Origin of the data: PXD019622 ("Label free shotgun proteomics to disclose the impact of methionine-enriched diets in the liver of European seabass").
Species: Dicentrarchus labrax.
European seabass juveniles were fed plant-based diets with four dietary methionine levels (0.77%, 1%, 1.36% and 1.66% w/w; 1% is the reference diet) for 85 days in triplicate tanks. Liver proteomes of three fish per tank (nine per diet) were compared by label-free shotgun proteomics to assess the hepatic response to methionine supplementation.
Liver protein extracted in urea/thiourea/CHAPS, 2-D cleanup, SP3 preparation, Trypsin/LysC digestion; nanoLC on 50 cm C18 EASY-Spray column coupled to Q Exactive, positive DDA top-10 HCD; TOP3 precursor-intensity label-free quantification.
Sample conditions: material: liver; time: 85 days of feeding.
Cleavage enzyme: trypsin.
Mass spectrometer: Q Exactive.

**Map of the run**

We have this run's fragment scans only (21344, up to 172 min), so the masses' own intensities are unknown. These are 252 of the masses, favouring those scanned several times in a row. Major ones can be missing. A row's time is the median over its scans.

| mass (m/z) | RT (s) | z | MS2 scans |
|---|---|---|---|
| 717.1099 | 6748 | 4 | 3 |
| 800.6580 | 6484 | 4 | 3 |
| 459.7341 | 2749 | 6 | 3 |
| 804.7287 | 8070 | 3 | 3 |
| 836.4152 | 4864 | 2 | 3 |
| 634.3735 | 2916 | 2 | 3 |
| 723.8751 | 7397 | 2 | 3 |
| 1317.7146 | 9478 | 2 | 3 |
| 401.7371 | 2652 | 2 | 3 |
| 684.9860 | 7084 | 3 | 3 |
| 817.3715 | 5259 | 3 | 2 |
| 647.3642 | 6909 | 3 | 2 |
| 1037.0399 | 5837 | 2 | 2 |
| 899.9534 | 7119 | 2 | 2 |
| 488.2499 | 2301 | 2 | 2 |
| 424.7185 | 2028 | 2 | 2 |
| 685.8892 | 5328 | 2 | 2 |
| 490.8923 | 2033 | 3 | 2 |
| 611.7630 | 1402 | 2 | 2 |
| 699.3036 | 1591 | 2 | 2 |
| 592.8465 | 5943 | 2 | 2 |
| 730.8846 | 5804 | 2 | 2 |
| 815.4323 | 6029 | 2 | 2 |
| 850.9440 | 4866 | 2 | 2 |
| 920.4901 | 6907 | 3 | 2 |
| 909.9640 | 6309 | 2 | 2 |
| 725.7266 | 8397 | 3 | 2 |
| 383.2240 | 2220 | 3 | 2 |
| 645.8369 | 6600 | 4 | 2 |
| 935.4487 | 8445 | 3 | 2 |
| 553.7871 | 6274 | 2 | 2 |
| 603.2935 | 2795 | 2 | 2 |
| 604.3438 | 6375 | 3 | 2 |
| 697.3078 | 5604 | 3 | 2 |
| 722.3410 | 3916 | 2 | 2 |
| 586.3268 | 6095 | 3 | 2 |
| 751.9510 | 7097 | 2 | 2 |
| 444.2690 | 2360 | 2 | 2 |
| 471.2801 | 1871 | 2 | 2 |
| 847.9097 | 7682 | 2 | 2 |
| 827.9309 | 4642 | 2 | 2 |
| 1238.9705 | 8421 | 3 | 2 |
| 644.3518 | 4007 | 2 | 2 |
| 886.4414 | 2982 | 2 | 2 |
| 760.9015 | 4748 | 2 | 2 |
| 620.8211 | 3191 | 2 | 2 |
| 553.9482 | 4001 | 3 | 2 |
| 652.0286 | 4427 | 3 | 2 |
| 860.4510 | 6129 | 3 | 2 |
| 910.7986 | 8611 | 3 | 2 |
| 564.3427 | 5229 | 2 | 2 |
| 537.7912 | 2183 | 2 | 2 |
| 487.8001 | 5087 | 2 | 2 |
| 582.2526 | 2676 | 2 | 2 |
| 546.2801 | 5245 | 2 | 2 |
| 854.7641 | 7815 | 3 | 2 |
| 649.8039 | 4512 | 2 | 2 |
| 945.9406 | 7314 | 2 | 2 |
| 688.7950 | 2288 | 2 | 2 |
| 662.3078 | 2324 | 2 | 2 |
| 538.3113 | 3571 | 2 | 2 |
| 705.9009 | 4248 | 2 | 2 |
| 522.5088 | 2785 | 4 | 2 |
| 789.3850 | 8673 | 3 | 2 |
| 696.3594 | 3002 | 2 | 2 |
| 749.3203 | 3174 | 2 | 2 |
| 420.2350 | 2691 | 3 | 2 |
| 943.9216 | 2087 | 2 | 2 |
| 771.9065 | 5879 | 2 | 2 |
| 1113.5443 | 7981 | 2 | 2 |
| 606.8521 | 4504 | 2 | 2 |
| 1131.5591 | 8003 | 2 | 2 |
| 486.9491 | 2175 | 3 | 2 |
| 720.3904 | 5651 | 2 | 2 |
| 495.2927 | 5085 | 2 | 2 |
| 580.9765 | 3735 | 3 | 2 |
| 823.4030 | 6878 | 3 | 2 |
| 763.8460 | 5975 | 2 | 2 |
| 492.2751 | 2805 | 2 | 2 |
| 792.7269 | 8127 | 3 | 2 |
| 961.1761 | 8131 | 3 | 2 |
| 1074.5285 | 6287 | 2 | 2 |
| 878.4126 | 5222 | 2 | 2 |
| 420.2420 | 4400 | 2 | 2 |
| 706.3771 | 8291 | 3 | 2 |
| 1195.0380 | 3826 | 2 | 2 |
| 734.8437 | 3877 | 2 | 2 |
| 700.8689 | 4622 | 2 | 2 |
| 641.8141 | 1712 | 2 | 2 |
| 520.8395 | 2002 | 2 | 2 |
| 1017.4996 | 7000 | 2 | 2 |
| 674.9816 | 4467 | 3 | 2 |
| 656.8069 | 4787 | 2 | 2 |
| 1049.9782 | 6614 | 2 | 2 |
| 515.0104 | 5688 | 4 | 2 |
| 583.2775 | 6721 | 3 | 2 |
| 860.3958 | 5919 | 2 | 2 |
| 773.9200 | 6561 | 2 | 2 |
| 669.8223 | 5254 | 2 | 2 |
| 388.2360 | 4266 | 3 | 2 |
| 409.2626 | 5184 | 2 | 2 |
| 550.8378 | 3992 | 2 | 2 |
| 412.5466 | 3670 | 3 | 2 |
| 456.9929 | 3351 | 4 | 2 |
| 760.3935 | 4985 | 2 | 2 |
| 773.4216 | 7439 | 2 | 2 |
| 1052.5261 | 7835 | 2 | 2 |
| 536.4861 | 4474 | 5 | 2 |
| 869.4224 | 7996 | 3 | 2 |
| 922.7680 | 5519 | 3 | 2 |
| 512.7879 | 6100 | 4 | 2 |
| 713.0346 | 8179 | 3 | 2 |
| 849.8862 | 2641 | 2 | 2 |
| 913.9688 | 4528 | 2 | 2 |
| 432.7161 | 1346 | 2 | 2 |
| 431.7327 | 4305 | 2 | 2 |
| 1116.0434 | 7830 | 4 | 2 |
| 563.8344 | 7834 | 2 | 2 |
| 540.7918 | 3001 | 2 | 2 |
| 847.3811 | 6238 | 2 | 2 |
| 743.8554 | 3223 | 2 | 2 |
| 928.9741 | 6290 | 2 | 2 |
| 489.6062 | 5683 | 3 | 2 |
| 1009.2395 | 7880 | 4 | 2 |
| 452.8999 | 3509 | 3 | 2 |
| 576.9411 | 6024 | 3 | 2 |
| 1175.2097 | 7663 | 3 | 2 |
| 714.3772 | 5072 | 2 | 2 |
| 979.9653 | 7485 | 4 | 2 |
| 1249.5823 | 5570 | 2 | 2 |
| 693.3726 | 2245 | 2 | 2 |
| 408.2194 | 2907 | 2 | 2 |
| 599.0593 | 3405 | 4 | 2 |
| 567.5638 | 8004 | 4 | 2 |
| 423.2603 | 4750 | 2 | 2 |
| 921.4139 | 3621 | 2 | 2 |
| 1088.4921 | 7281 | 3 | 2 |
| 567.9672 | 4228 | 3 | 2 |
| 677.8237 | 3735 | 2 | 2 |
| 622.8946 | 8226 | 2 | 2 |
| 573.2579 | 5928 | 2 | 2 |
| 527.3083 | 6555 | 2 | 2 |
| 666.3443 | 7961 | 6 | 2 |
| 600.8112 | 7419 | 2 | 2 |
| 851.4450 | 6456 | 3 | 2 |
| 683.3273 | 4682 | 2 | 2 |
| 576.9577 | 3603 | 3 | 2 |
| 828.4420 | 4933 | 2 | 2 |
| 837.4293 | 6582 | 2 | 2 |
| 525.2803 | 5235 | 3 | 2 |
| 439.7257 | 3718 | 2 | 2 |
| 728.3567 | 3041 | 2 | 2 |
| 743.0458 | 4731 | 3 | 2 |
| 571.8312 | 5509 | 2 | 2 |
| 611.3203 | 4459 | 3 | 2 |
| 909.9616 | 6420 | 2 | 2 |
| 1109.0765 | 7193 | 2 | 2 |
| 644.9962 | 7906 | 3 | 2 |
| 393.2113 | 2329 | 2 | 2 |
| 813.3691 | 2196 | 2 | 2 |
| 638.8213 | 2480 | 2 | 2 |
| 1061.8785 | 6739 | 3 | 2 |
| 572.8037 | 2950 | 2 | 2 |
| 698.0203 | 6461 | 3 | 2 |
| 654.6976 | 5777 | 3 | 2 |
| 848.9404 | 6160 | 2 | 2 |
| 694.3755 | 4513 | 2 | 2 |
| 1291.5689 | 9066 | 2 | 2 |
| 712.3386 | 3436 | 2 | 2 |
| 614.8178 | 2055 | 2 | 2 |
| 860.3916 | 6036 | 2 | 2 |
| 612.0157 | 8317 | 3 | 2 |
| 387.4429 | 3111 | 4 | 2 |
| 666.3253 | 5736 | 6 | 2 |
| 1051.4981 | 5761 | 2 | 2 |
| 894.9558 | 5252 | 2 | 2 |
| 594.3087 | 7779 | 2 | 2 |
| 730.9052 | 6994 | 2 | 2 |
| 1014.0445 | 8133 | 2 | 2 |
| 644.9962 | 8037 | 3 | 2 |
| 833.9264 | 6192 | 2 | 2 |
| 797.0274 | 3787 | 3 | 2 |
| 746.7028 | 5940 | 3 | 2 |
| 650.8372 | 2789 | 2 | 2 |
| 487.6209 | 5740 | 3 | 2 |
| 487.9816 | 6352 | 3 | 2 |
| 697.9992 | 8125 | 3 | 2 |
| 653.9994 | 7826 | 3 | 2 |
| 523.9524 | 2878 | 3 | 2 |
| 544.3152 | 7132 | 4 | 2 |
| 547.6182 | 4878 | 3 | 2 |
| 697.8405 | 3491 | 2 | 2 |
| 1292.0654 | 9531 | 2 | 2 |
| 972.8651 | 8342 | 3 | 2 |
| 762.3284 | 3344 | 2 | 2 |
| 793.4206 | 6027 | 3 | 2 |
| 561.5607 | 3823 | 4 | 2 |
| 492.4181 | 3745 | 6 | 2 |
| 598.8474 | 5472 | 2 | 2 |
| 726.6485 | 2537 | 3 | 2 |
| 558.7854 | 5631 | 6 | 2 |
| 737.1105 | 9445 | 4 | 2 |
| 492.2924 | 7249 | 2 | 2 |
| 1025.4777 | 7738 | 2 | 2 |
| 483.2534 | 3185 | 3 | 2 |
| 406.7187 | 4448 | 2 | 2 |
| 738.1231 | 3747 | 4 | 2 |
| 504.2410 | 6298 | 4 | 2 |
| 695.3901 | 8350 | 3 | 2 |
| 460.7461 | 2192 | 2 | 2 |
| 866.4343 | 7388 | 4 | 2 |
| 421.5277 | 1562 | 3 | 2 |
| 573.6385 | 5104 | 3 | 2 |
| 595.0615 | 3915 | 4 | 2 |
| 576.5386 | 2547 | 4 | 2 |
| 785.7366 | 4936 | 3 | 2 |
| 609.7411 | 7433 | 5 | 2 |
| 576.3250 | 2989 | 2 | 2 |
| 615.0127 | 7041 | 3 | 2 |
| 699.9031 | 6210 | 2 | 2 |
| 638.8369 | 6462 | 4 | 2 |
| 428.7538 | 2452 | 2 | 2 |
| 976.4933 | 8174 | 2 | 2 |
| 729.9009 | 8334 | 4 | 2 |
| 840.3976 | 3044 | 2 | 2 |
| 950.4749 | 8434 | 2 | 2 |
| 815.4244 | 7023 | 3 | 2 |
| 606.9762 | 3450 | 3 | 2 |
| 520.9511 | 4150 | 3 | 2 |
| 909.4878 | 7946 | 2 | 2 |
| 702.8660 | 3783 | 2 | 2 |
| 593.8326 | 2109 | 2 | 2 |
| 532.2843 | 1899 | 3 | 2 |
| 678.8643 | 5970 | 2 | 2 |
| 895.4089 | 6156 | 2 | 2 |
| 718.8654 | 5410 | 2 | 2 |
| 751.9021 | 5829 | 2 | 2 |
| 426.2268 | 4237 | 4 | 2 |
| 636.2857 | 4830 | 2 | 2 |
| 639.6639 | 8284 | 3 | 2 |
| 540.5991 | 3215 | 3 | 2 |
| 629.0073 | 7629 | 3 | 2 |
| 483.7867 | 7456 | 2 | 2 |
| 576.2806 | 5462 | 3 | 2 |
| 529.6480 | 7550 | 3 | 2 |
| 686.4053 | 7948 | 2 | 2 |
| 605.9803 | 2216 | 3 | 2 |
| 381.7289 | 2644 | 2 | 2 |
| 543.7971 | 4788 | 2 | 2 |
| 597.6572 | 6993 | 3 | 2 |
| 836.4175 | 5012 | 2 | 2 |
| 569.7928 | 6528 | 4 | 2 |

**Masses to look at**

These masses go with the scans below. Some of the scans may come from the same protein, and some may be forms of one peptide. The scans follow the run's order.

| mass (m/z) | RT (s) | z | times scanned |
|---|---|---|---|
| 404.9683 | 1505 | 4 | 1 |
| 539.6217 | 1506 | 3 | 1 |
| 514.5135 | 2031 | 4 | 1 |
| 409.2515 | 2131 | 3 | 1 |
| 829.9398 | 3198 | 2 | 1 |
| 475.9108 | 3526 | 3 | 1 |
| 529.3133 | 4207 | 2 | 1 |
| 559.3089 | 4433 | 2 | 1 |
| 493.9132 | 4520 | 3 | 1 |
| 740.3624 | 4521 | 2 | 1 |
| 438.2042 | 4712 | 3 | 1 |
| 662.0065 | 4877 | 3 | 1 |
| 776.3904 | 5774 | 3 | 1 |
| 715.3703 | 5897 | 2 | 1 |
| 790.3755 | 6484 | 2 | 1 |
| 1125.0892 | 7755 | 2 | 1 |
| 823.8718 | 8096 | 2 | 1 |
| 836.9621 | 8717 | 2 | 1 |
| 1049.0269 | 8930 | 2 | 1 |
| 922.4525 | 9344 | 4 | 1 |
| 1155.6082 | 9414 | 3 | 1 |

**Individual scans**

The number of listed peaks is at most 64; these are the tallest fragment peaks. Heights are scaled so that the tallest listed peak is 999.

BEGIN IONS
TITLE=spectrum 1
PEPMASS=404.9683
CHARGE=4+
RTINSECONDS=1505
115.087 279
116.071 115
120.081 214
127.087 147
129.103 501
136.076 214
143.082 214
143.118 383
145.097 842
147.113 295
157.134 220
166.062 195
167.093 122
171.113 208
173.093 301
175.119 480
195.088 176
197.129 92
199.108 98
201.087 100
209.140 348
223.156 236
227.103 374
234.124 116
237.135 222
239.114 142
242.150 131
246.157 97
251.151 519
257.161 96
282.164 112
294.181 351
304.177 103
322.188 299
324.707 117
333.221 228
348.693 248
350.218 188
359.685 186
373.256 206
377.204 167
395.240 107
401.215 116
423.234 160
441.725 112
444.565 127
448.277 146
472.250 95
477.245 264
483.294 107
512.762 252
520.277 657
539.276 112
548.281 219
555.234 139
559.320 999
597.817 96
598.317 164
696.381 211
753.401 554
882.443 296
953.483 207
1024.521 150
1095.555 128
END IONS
Ion assignments:
115.087,AA-CO internal
143.082,AA internal
143.118,VA-CO internal
145.097,a2
167.093,GH-CO internal
171.113,VA internal
173.093,b2
175.119,y1
195.088,GH internal
201.087,AE internal
209.140,HV-CO internal
223.156,LH-CO internal
237.135,HV internal
242.150,VAA internal
251.151,LH internal
257.161,y2-NH3
322.188,ALH internal
348.693,y6++
350.218,LHV internal
373.256,y3
377.204,y7++
395.240,a4
423.234,b4
441.725,y8++
444.565,y13+++
477.245,y9++
512.762,y10++
539.276,y11-H2O++
548.281,y11++
559.320,y5
597.817,y12++
696.381,y6
753.401,y7
882.443,y8
953.483,y9
1024.521,y10
1095.555,y11
Rank 1: TALHVAAAEGHGEVVR
Match confidence: almost certain
Other contenders: none

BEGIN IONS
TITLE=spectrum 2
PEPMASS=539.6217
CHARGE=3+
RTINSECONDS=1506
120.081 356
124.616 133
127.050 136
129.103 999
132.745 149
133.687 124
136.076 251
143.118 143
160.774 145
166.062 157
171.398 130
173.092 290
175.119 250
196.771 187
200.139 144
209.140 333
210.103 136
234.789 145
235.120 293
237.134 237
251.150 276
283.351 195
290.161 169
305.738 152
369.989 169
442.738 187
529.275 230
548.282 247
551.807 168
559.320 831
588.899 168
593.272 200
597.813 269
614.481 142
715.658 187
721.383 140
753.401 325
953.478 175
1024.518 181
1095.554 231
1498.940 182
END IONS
The same neutral mass as scan 1, at another charge and at about the same time. The peaks in common include scan 1's y1, y5, y7, y9, y10, y11, y11++ and y12++.
Ion assignments:
173.092,b2
175.119,y1
548.282,y11++
559.320,y5
597.813,y12++
753.401,y7
953.478,y9
1024.518,y10
1095.554,y11
Rank 1: TALHVAAAEGHGEVVR
Match confidence: almost certain
Other contenders: none

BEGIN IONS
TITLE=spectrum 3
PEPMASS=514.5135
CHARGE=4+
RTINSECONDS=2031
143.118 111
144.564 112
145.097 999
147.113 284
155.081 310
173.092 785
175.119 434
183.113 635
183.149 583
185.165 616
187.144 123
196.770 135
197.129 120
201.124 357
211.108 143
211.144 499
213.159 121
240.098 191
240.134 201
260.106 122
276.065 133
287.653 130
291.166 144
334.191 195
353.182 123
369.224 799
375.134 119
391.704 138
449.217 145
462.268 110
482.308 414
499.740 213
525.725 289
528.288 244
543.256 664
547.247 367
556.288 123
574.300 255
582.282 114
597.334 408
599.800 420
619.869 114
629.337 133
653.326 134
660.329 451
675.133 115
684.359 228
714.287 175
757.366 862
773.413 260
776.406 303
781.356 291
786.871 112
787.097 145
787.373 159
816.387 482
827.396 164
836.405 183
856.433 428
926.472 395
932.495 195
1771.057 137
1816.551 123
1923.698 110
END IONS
Ion assignments:
145.097,a2
155.081,b2-H2O
173.092,b2
175.119,y1
334.191,y5++
391.704,y6++
449.217,y7++
499.740,y8++
543.256,y9++
599.800,y10++
786.871,y14++
787.373,y14++ iso1
827.396,y15-H2O++
836.405,y15++
856.433,b9
Rank 1: TAPLVGSTELSTDDRAHQR at M+1
Match confidence: almost certain
Other contenders: none

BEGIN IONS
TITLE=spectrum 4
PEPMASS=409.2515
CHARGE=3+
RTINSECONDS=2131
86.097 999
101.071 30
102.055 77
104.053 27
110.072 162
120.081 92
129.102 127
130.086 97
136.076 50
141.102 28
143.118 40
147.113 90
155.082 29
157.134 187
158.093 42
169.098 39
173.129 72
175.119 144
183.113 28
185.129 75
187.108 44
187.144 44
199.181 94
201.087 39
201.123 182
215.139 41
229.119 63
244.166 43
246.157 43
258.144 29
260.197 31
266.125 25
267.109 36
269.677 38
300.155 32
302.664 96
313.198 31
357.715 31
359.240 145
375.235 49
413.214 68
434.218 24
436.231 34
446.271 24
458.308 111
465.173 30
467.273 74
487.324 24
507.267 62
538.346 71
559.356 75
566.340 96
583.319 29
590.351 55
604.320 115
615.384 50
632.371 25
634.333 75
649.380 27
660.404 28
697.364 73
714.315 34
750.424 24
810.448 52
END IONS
Ion assignments:
86.097,immonium L/I
129.102,a2
155.082,PG internal
157.134,LA-CO internal
158.093,y1-NH3
173.129,VT-CO internal
175.119,y1
183.113,VT-H2O internal
185.129,LA internal
201.123,VT internal
246.157,y2
258.144,GVT internal
313.198,b3
359.240,y3
458.308,y4
467.273,b5
538.346,a6
559.356,y5
566.340,b6
649.380,b7-H2O
660.404,y6
750.424,b8-H2O
Rank 1: GVRPGVTTVLAR
Match confidence: almost certain
Other contenders: none

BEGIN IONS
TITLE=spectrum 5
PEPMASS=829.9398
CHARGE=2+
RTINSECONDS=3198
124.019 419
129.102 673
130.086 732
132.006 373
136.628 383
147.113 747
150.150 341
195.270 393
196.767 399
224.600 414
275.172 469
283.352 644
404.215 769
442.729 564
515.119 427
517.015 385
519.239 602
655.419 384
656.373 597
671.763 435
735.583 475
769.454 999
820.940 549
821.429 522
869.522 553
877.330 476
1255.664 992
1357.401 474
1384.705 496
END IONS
Ion assignments:
129.102,y1-H2O
130.086,y1-NH3
147.113,y1
275.172,y3
404.215,y4
519.239,y5
656.373,b6
769.454,b7
820.940,prec-H2O++
821.429,prec-NH3++
1255.664,b12
1384.705,b13
Rank 1: ARVESLIQSGVDEGAK
Match confidence: highly likely
Other contenders: none

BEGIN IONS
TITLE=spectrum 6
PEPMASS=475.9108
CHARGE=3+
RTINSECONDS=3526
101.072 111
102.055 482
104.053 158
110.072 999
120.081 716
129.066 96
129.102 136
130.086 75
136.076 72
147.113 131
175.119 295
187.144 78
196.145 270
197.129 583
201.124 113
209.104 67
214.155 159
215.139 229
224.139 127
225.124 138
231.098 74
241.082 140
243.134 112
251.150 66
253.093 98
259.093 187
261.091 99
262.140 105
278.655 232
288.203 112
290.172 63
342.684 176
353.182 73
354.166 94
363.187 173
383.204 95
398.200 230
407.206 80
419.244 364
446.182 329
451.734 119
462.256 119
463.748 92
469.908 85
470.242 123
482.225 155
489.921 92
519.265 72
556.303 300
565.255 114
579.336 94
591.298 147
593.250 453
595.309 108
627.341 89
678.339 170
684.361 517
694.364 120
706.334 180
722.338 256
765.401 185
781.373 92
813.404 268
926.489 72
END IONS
Ion assignments:
101.072,a1
102.055,immonium E
104.053,immonium M
110.072,immonium H
129.066,GA internal
175.119,y1
209.104,AH internal
214.155,a2
215.139,LE-CO internal
224.139,b2-H2O
225.124,b2-NH3
231.098,EE-CO internal
241.082,EE-H2O internal
243.134,LE internal
259.093,EE internal
278.655,y4++
288.203,y2
342.684,y6++
353.182,b3-H2O
354.166,b3-NH3
398.200,y7-H2O++
407.206,y7++
419.244,y3
463.748,y8++
469.908,prec-H2O+++
470.242,prec-H2O+++ iso1
482.225,b4-H2O
519.265,y9-H2O++
556.303,y4
595.309,b5-H2O
627.341,y5
684.361,y6
781.373,b7-H2O
813.404,y7
926.489,y8
Rank 1: QLEELEGAHMLR
Match confidence: almost certain
Other contenders: none
Apparently also in the isolation window: RC(cam)EFIMEVTDK (3+), giving y1 147.113, y2 262.140, y3 363.187, b3 446.182, y4 462.256, y5 591.298, b4 593.250, b5 706.334, y6 722.338

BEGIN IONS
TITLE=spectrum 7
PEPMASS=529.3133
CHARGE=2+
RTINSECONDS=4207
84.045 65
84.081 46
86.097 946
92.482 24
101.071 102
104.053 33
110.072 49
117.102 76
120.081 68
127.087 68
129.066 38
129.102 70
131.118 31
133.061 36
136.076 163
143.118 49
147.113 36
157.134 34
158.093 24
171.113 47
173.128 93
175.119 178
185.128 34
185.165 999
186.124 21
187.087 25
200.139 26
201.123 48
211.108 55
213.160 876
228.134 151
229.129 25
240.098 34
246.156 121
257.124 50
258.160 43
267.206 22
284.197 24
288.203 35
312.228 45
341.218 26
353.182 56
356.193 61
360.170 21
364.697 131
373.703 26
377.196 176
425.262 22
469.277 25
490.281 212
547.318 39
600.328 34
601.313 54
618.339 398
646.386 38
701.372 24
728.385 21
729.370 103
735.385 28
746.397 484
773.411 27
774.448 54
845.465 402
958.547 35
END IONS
Ion assignments:
84.045,immonium Q-NH3
86.097,immonium L/I
101.071,immonium Q
104.053,immonium M
158.093,y1-NH3
175.119,y1
185.165,a2
200.139,VQ-CO internal
213.160,b2
228.134,VQ internal
229.129,y2-NH3
246.156,y2
257.124,QQ internal
312.228,b3
341.218,LVQ internal
356.193,VQQ internal
360.170,y3-NH3
373.703,y6++
377.196,y3
469.277,LVQQ internal
490.281,y4
601.313,y5-NH3
618.339,y5
729.370,y6-NH3
746.397,y6
845.465,y7
958.547,y8
Rank 1: VLVQQLMAR
Match confidence: almost certain
Other contenders: none

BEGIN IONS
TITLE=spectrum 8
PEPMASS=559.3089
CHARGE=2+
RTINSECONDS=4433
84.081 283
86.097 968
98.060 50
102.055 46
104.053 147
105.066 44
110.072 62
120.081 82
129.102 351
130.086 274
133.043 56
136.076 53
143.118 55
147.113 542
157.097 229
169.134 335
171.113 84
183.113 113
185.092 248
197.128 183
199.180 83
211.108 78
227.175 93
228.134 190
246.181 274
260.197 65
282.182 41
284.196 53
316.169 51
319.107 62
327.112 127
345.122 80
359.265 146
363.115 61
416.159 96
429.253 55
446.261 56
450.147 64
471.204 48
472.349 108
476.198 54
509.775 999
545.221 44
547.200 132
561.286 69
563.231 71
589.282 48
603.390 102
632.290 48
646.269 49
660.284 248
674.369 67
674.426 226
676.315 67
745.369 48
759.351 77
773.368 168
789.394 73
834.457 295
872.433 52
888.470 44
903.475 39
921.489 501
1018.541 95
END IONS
Ion assignments:
84.081,immonium K-NH3
86.097,immonium L/I
104.053,immonium M
129.102,y1-H2O
130.086,y1-NH3
133.043,immonium C(cam)
147.113,y1
157.097,PS-CO internal
169.134,a2
185.092,PS internal
197.128,b2
199.180,LL-CO internal
227.175,LL internal
246.181,y2
316.169,AML internal
319.107,SC(cam)A internal
327.112,PSC(cam)-H2O internal
345.122,PSC(cam) internal
359.265,y3
363.115,C(cam)AM internal
416.159,PSC(cam)A internal
429.253,AMLL internal
450.147,SC(cam)AM internal
472.349,y4
476.198,C(cam)AML internal
509.775,y9++
547.200,PSC(cam)AM internal
603.390,y5
646.269,b6
660.284,PSC(cam)AML internal
674.426,y6
759.351,b7
834.457,y7
872.433,b8
903.475,y8-H2O
921.489,y8
1018.541,y9
Rank 1: VPSC(cam)AMLLVK
Match confidence: almost certain
Other contenders: none

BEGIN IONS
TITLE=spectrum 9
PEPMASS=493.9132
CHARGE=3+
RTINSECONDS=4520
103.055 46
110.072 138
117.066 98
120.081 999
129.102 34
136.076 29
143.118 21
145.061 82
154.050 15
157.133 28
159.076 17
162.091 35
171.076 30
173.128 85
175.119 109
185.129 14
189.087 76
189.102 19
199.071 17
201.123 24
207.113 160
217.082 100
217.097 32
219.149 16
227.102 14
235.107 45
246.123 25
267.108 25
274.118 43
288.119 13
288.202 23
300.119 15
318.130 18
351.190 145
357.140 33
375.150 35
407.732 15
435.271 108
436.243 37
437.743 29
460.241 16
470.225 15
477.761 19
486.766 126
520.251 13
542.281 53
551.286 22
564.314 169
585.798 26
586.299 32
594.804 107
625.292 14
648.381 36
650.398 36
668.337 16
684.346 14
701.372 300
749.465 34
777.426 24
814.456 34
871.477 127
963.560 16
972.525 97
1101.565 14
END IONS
Ion assignments:
110.072,immonium H
117.066,a2
120.081,immonium F
145.061,b2
159.076,TG internal
175.119,y1
189.087,SE-CO internal
199.071,SE-H2O internal
207.113,SF-CO internal
217.082,SE internal
217.097,SF-H2O internal
235.107,SF internal
267.108,HE internal
274.118,b3-H2O
288.119,ETG internal
288.202,y2
300.119,SET-H2O internal
318.130,SET internal
351.190,y5++
375.150,SETG internal
407.732,y6++
435.271,y3
436.243,y7++
477.761,y8-H2O++
486.766,y8++
542.281,y9-H2O++
551.286,y9++
564.314,y4
585.798,y10-H2O++
586.299,y10-H2O++ iso1
594.804,y10++
668.337,y11++
684.346,y5-NH3
701.372,y5
814.456,y6
871.477,y7
972.525,y8
1101.565,y9
Rank 1: GSFSETGIHEFLR
Match confidence: almost certain
Other contenders: none

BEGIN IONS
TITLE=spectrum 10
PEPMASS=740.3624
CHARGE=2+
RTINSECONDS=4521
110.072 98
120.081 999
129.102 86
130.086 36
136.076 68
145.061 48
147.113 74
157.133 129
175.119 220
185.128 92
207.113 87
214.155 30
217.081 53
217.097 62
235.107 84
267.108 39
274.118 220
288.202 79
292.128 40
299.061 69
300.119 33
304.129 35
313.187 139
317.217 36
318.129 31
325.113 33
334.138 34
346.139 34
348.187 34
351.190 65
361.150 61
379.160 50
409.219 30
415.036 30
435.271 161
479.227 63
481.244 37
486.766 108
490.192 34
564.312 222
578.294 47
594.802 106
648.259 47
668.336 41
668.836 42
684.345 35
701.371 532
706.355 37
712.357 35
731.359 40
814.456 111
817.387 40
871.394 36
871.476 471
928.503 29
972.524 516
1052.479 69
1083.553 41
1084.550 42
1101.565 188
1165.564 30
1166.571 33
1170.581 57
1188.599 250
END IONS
The same neutral mass as scan 9, at another charge and at about the same time. Shared peaks include that scan's y5, y6, y7, y8, y8++, y9, y10++ and y11++.
Ion assignments:
110.072,immonium H
120.081,immonium F
145.061,b2
175.119,y1
207.113,SF-CO internal
217.081,SE internal
217.097,SF-H2O internal
235.107,SF internal
267.108,HE internal
274.118,b3-H2O
288.202,y2
292.128,b3
300.119,SET-H2O internal
318.129,SET internal
361.150,b4-H2O
379.160,b4
409.219,TGIH internal
435.271,y3
486.766,y8++
490.192,b5-H2O
564.312,y4
594.802,y10++
648.259,b7-H2O
668.336,y11++
668.836,y11++ iso1
684.345,y5-NH3
701.371,y5
731.359,prec-H2O++
814.456,y6
871.476,y7
972.524,y8
1083.553,y9-H2O
1084.550,y9-H2O iso1
1101.565,y9
1170.581,y10-H2O
1188.599,y10
Rank 1: GSFSETGIHEFLR
Match confidence: almost certain
Other contenders: none

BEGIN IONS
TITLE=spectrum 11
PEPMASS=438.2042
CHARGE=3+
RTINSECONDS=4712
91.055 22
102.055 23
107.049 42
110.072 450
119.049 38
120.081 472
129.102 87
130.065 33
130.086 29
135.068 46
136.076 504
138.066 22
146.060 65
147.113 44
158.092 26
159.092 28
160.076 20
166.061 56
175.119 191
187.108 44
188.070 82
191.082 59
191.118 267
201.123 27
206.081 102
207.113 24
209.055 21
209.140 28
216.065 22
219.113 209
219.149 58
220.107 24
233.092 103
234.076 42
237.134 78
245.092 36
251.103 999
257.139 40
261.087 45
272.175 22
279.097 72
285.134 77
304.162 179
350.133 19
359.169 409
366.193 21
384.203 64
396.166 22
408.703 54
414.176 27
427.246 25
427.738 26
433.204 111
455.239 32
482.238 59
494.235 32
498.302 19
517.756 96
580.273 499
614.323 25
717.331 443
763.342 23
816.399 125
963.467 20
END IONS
Ion assignments:
102.055,immonium E
110.072,immonium H
120.081,immonium F
136.076,immonium Y
158.092,y1-NH3
175.119,y1
191.118,AF-CO internal
209.140,VH-CO internal
219.113,AF internal
237.134,VH internal
251.103,a2
257.139,HF-CO internal
261.087,b2-H2O
279.097,b2
285.134,HF internal
304.162,y2
350.133,b3
359.169,y5++
384.203,FVH internal
396.166,HFE-H2O internal
408.703,y6++
414.176,HFE internal
433.204,y3
455.239,AFVH internal
482.238,y7++
517.756,y8++
580.273,y4
717.331,y5
816.399,y6
963.467,y7
Rank 1: DYAFVHFEER
Match confidence: almost certain
Other contenders: none

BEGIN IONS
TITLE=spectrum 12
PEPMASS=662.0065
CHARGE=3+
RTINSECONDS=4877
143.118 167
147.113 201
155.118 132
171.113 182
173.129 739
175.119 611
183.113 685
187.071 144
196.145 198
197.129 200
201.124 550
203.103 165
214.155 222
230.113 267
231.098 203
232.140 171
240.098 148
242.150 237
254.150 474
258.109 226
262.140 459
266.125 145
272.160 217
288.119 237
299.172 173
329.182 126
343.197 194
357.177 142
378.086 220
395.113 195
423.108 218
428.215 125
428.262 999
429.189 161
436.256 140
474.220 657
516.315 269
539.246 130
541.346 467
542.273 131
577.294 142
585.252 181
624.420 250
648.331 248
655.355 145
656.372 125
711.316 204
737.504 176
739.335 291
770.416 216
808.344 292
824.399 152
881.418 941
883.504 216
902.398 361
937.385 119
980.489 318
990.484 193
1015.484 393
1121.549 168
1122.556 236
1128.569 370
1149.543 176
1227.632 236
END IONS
Ion assignments:
147.113,y1
173.129,a2
183.113,b2-H2O
201.124,b2
262.140,y2
288.119,TEG internal
299.172,GLQ internal
357.177,QEV internal
428.215,EGLQ internal
429.189,YHQ internal
474.220,y4
542.273,LYHQ internal
585.252,y5-NH3
739.335,y6
902.398,y7
1015.484,y8
1128.569,y9
1227.632,y10
Rank 1: VTEGLQEVILYHQPDDK
Match confidence: almost certain
Other contenders: none
Apparently also in the isolation window: LSAAVGLC(cam)DAAFK (2+), giving b3 272.160, b4 343.197, y4 436.256, y6 711.316, y7 824.399, y8 881.418, y9 980.489, y11 1122.556

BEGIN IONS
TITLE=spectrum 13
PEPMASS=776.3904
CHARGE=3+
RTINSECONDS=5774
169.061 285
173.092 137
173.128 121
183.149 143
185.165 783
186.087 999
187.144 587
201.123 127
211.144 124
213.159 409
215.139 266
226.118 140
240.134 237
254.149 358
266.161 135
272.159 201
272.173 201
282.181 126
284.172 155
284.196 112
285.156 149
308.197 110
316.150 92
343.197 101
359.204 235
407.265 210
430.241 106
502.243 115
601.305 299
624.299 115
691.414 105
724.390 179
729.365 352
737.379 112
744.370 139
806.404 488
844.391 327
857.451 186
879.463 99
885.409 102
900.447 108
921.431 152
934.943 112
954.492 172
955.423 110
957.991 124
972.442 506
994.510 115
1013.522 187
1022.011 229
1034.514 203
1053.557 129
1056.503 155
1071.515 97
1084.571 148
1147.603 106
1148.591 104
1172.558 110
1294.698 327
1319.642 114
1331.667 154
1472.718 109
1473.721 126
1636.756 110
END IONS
Ion assignments:
169.061,b2-NH3
186.087,b2
272.173,y2
285.156,b3
308.197,PPL internal
359.204,y3
407.265,VPPL internal
430.241,y4
601.305,y6
691.414,b7
729.365,y7
844.391,y8
955.423,y9-NH3
972.442,y9
1022.011,y19++
1071.515,y10
1172.558,y11
1319.642,y12
1636.756,y15
Rank 1: GQVPPLVTTDFTVQDQGNASPR
Match confidence: almost certain
Other contenders: none

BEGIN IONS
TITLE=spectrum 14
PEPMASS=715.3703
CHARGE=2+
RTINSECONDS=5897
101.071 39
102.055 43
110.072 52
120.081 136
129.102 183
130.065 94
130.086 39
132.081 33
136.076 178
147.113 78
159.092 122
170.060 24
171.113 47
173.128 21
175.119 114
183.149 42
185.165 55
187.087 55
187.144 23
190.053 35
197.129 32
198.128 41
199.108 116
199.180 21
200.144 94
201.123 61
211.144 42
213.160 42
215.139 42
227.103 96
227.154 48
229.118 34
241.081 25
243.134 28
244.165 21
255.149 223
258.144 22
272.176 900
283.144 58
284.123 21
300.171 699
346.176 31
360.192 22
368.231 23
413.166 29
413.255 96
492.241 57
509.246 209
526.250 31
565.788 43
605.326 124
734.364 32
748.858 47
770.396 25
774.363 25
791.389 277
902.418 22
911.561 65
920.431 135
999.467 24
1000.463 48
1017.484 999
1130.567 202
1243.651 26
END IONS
Ion assignments:
102.055,immonium E
159.092,immonium W
173.128,IS-CO internal
175.119,y1
183.149,LP-CO internal
199.108,PE-CO internal
201.123,IS internal
211.144,LP internal
215.139,EI-CO internal
227.103,PE internal
243.134,EI internal
272.176,a2
284.123,PEG internal
300.171,b2
413.166,PEGE internal
413.255,b3
492.241,y4
509.246,y9++
526.250,PEGEI internal
565.788,y10++
605.326,y5
734.364,y6
774.363,y7-NH3
791.389,y7
902.418,y8-H2O
920.431,y8
999.467,y9-H2O
1000.463,y9-NH3
1017.484,y9
1130.567,y10
1243.651,y11
Rank 1: WLLPEGEISTER
Match confidence: almost certain
Other contenders: none

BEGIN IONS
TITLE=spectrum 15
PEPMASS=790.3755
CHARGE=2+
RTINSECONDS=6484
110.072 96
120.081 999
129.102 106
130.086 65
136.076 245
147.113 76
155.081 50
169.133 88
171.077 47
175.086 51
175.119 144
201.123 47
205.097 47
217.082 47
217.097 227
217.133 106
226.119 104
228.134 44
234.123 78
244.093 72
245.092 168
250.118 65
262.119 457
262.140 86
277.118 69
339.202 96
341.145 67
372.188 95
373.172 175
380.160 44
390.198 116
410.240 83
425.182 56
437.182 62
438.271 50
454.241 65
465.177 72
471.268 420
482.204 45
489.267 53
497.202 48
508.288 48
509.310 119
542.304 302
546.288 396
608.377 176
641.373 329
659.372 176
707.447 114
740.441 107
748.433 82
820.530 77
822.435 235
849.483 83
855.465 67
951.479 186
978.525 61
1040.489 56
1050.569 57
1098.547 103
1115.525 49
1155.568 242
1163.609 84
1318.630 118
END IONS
Ion assignments: none made
Rank 1: none found

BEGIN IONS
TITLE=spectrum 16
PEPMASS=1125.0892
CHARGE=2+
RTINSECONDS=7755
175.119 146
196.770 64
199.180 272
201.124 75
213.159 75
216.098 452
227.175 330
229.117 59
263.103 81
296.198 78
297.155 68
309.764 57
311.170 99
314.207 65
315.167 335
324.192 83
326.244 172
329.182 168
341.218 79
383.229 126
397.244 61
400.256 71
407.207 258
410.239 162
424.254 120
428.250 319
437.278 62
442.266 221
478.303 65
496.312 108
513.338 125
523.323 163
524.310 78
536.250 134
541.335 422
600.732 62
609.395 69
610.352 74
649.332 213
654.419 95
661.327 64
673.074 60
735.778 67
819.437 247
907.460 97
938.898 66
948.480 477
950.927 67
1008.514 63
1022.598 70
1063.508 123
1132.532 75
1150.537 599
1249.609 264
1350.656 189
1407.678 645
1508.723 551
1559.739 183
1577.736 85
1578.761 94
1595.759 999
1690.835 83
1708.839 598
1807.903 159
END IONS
Ion assignments:
175.119,y1
199.180,a2
201.124,LS internal
213.159,VL internal
216.098,SQ internal
227.175,b2
296.198,b3-H2O
297.155,SQV-H2O internal
311.170,LSQ-H2O internal
314.207,b3
315.167,SQV internal
329.182,LSQ internal
341.218,QVL internal
407.207,y3
424.254,b4-H2O
428.250,LSQV internal
442.266,b4
513.338,a5
523.323,b5-H2O
524.310,b5-NH3
536.250,y4
541.335,b5
649.332,y5
654.419,b6
819.437,y7
948.480,y8
1063.508,y9
1132.532,y10-H2O
1150.537,y10
1249.609,y11
1350.656,y12
1407.678,y13
1508.723,y14
1577.736,y15-H2O
1595.759,y15
1690.835,y16-H2O
1708.839,y16
1807.903,y17
Rank 1: LLSQVLSTGTVSDEGILETMR
Match confidence: almost certain
Other contenders: none

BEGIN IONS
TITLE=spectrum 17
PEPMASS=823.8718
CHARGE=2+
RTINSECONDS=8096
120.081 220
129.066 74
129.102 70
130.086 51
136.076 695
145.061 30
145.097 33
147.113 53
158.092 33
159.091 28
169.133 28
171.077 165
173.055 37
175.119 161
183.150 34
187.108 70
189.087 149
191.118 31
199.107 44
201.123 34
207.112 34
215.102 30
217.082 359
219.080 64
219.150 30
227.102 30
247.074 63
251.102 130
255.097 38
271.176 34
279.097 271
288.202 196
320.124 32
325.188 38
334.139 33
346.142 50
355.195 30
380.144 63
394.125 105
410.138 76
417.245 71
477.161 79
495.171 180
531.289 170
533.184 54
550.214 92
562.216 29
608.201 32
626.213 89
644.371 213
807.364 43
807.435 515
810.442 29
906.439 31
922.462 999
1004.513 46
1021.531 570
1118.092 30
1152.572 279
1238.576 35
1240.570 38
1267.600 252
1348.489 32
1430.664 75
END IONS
Ion assignments:
136.076,immonium Y
158.092,y1-NH3
175.119,y1
187.108,VD-CO internal
189.087,a2
215.102,VD internal
217.082,b2
219.080,DM-CO internal
247.074,DM internal
251.102,DY-CO internal
271.176,y2-NH3
279.097,DY internal
288.202,y2
346.142,DMV internal
380.144,b3
394.125,DYD internal
410.138,YDM internal
417.245,y3
477.161,b4-H2O
495.171,b4
531.289,y4
608.201,b5-H2O
626.213,b5
644.371,y5
807.435,y6
922.462,y7
1004.513,y8-NH3
1021.531,y8
1152.572,y9
1267.600,y10
1430.664,y11
Rank 1: TDYDMVDYLNELR
Match confidence: almost certain
Other contenders: none

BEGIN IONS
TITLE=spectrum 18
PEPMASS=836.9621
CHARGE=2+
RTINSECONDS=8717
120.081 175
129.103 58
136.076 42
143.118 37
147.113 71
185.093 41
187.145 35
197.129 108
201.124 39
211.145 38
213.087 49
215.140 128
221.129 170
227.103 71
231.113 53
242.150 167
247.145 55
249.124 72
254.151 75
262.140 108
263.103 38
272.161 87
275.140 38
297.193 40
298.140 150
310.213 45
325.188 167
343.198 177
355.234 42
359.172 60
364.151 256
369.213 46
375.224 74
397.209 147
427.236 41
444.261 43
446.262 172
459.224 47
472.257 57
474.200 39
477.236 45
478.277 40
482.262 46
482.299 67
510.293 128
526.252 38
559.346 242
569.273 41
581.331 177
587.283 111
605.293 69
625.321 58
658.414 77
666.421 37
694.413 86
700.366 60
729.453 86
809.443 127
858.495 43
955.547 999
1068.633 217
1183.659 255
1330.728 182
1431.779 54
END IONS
Ion assignments:
120.081,immonium F
129.103,y1-H2O
147.113,y1
187.145,LT-CO internal
197.129,LT-H2O internal
211.145,LP internal
215.140,LT internal
221.129,TF-CO internal
227.103,PE internal
231.113,TF-H2O internal
242.150,b3
249.124,TF internal
254.151,GLT-H2O internal
262.140,y2
263.103,FD internal
272.161,GLT internal
298.140,PEA internal
325.188,b4-H2O
343.198,b4
355.234,AVLA internal
364.151,TFD internal
375.224,y3
397.209,PEAV internal
446.262,y4
472.257,b5-H2O
477.236,LTFD internal
478.277,y9++
510.293,PEAVL internal
559.346,y5
581.331,PEAVLA internal
587.283,b6-H2O
605.293,b6
658.414,y6
700.366,b7-H2O
729.453,y7
858.495,y8
955.547,y9
1068.633,y10
1183.659,y11
1330.728,y12
1431.779,y13
Rank 1: AGLTFDLPEAVLALDK
Match confidence: almost certain
Other contenders: none

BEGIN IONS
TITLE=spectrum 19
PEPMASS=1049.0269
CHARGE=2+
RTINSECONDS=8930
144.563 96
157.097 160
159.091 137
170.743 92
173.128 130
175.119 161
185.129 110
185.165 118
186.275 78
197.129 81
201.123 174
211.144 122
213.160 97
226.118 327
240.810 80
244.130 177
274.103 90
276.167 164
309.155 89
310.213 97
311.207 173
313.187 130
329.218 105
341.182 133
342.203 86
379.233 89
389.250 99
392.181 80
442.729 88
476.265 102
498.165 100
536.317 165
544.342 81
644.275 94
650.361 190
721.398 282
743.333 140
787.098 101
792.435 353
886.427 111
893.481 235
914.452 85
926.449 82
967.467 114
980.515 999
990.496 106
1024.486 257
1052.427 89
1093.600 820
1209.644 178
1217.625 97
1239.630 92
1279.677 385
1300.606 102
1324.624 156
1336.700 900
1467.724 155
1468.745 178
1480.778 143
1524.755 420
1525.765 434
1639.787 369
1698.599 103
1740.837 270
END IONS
Ion assignments:
157.097,b2
159.091,immonium W
173.128,SI-CO internal
175.119,y1
201.123,SI internal
226.118,b3-H2O
244.130,b3
274.103,TDG internal
276.167,y2
389.250,y3
536.317,y4
650.361,y5
721.398,y6
743.333,b8-H2O
792.435,y7
893.481,y8
980.515,y9
1093.600,y10
1279.677,y11
1336.700,y12
1524.755,y14
1525.765,y14 iso1
1639.787,y15
1740.837,y16
Rank 1: VGSITDGMGWLSTAANFLTR
Match confidence: almost certain
Other contenders: none

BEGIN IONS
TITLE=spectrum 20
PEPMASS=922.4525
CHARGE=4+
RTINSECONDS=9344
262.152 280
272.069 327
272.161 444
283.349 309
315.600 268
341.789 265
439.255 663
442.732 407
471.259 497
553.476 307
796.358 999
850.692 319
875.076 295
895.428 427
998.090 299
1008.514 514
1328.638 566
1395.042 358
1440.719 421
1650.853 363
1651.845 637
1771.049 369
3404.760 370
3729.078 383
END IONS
Ion assignments:
262.152,y2
272.161,b3
439.255,PLLD internal
471.259,b5
796.358,y6
895.428,y7
1008.514,y8
1440.719,y12
1650.853,y14
1651.845,y14 iso1
Rank 1: SALAQPQMMVVSDTAEMFVPLLDGFLVNYQESR
Match confidence: highly likely
Other contenders: none

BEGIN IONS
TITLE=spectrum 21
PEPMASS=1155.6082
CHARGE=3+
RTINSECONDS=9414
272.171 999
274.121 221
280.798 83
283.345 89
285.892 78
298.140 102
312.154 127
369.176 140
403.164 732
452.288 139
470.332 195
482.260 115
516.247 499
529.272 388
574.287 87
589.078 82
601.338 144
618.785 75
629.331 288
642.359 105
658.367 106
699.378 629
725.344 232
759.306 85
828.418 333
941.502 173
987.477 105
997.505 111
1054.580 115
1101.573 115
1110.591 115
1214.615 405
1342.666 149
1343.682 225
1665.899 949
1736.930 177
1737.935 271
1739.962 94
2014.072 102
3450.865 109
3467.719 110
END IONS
Ion assignments:
272.171,y2
274.121,b2
298.140,PEA internal
369.176,PEAA internal
403.164,b3
452.288,PLLQ internal
482.260,PEAAI internal
516.247,b4
529.272,y5
601.338,a5
629.331,b5
642.359,y6
699.378,y7
828.418,y8
941.502,y9
997.505,b9
1054.580,y10
1110.591,b10
1214.615,y11
1342.666,y12
1665.899,y15
1736.930,y16
1737.935,y16 iso1
Rank 1: IC(cam)ELLPEAAINEVYLAPLLQC(cam)LIEGLGAEPR
Match confidence: almost certain
Other contenders: none

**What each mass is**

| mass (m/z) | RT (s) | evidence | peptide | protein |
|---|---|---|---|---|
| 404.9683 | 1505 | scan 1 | TALHVAAAEGHGEVVR | a variant or close relative of glsb |
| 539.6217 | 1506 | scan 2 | TALHVAAAEGHGEVVR | a variant or close relative of glsb |
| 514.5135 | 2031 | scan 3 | TAPLVGSTELSTDDRAHQR at M+1 | sec24d |
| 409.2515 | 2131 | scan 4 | GVRPGVTTVLAR | dnajc11a |
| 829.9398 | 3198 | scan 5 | ARVESLIQSGVDEGAK | a variant or close relative of Methylmalonate-semialdehyde/malonate-semialdehyde dehydrogenase [acylating], mitochondrial (A0A8C4EXU7) |
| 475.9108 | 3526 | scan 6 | QLEELEGAHMLR | cryl1 |
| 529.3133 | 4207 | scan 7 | VLVQQLMAR | C1q domain-containing protein (A0A8P4KRU9) |
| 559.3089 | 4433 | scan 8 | VPSC(cam)AMLLVK | Methylmalonate-semialdehyde/malonate-semialdehyde dehydrogenase [acylating], mitochondrial (A0A8C4EXU7) |
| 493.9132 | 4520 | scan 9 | GSFSETGIHEFLR | pdia6 |
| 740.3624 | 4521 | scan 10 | GSFSETGIHEFLR | pdia6 |
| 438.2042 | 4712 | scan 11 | DYAFVHFEER | RRM domain-containing protein (A0A8C4DVD7) |
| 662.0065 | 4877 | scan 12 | VTEGLQEVILYHQPDDK | RRM domain-containing protein (A0A8C4DVD7) |
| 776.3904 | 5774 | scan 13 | GQVPPLVTTDFTVQDQGNASPR | sec24d |
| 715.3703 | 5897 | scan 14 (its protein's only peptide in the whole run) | WLLPEGEISTER | Endoplasmic reticulum resident protein 27 (A0A8C4F509) (rests on one peptide) |
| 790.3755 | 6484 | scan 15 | unlabelled | - |
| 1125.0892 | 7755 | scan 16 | LLSQVLSTGTVSDEGILETMR | thnsl2 |
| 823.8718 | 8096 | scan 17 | TDYDMVDYLNELR | Importin N-terminal domain-containing protein (A0A8C4GGJ0) |
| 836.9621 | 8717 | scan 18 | AGLTFDLPEAVLALDK | thnsl2 |
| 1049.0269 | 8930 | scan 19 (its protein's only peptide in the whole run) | VGSITDGMGWLSTAANFLTR | ARMC1 (rests on one peptide) |
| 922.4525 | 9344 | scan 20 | SALAQPQMMVVSDTAEMFVPLLDGFLVNYQESR | sec24d |
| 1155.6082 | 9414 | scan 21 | IC(cam)ELLPEAAINEVYLAPLLQC(cam)LIEGLGAEPR | Importin N-terminal domain-containing protein (A0A8C4GGJ0) |

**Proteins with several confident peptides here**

- Scans 3, 13 and 20: 3 peptides of SEC24 homolog D, COPII coat complex component (sec24d, A0A8C4I6M0). These scans cover residues 321-342, 533-565 and 884-902 of its 1064 residues.
- Scans 5 and 8: 2 peptides of Methylmalonate-semialdehyde/malonate-semialdehyde dehydrogenase [acylating], mitochondrial (A0A8C4EXU7) or of its close relatives.
- Scans 11 and 12: 2 peptides of RRM domain-containing protein (LOC127357946, A0A8C4DVD7). These scans cover residues 295-311 and 401-410 of its 657 residues.
- Scans 16 and 18: 2 peptides of Threonine synthase-like 2 (thnsl2, A0A8P4KDX4). These scans cover residues 360-380 and 430-445 of its 488 residues.
- Scans 17 and 21: 2 peptides of Importin N-terminal domain-containing protein (A0A8C4GGJ0). These scans cover residues 437-467 and 752-764 of its 878 residues.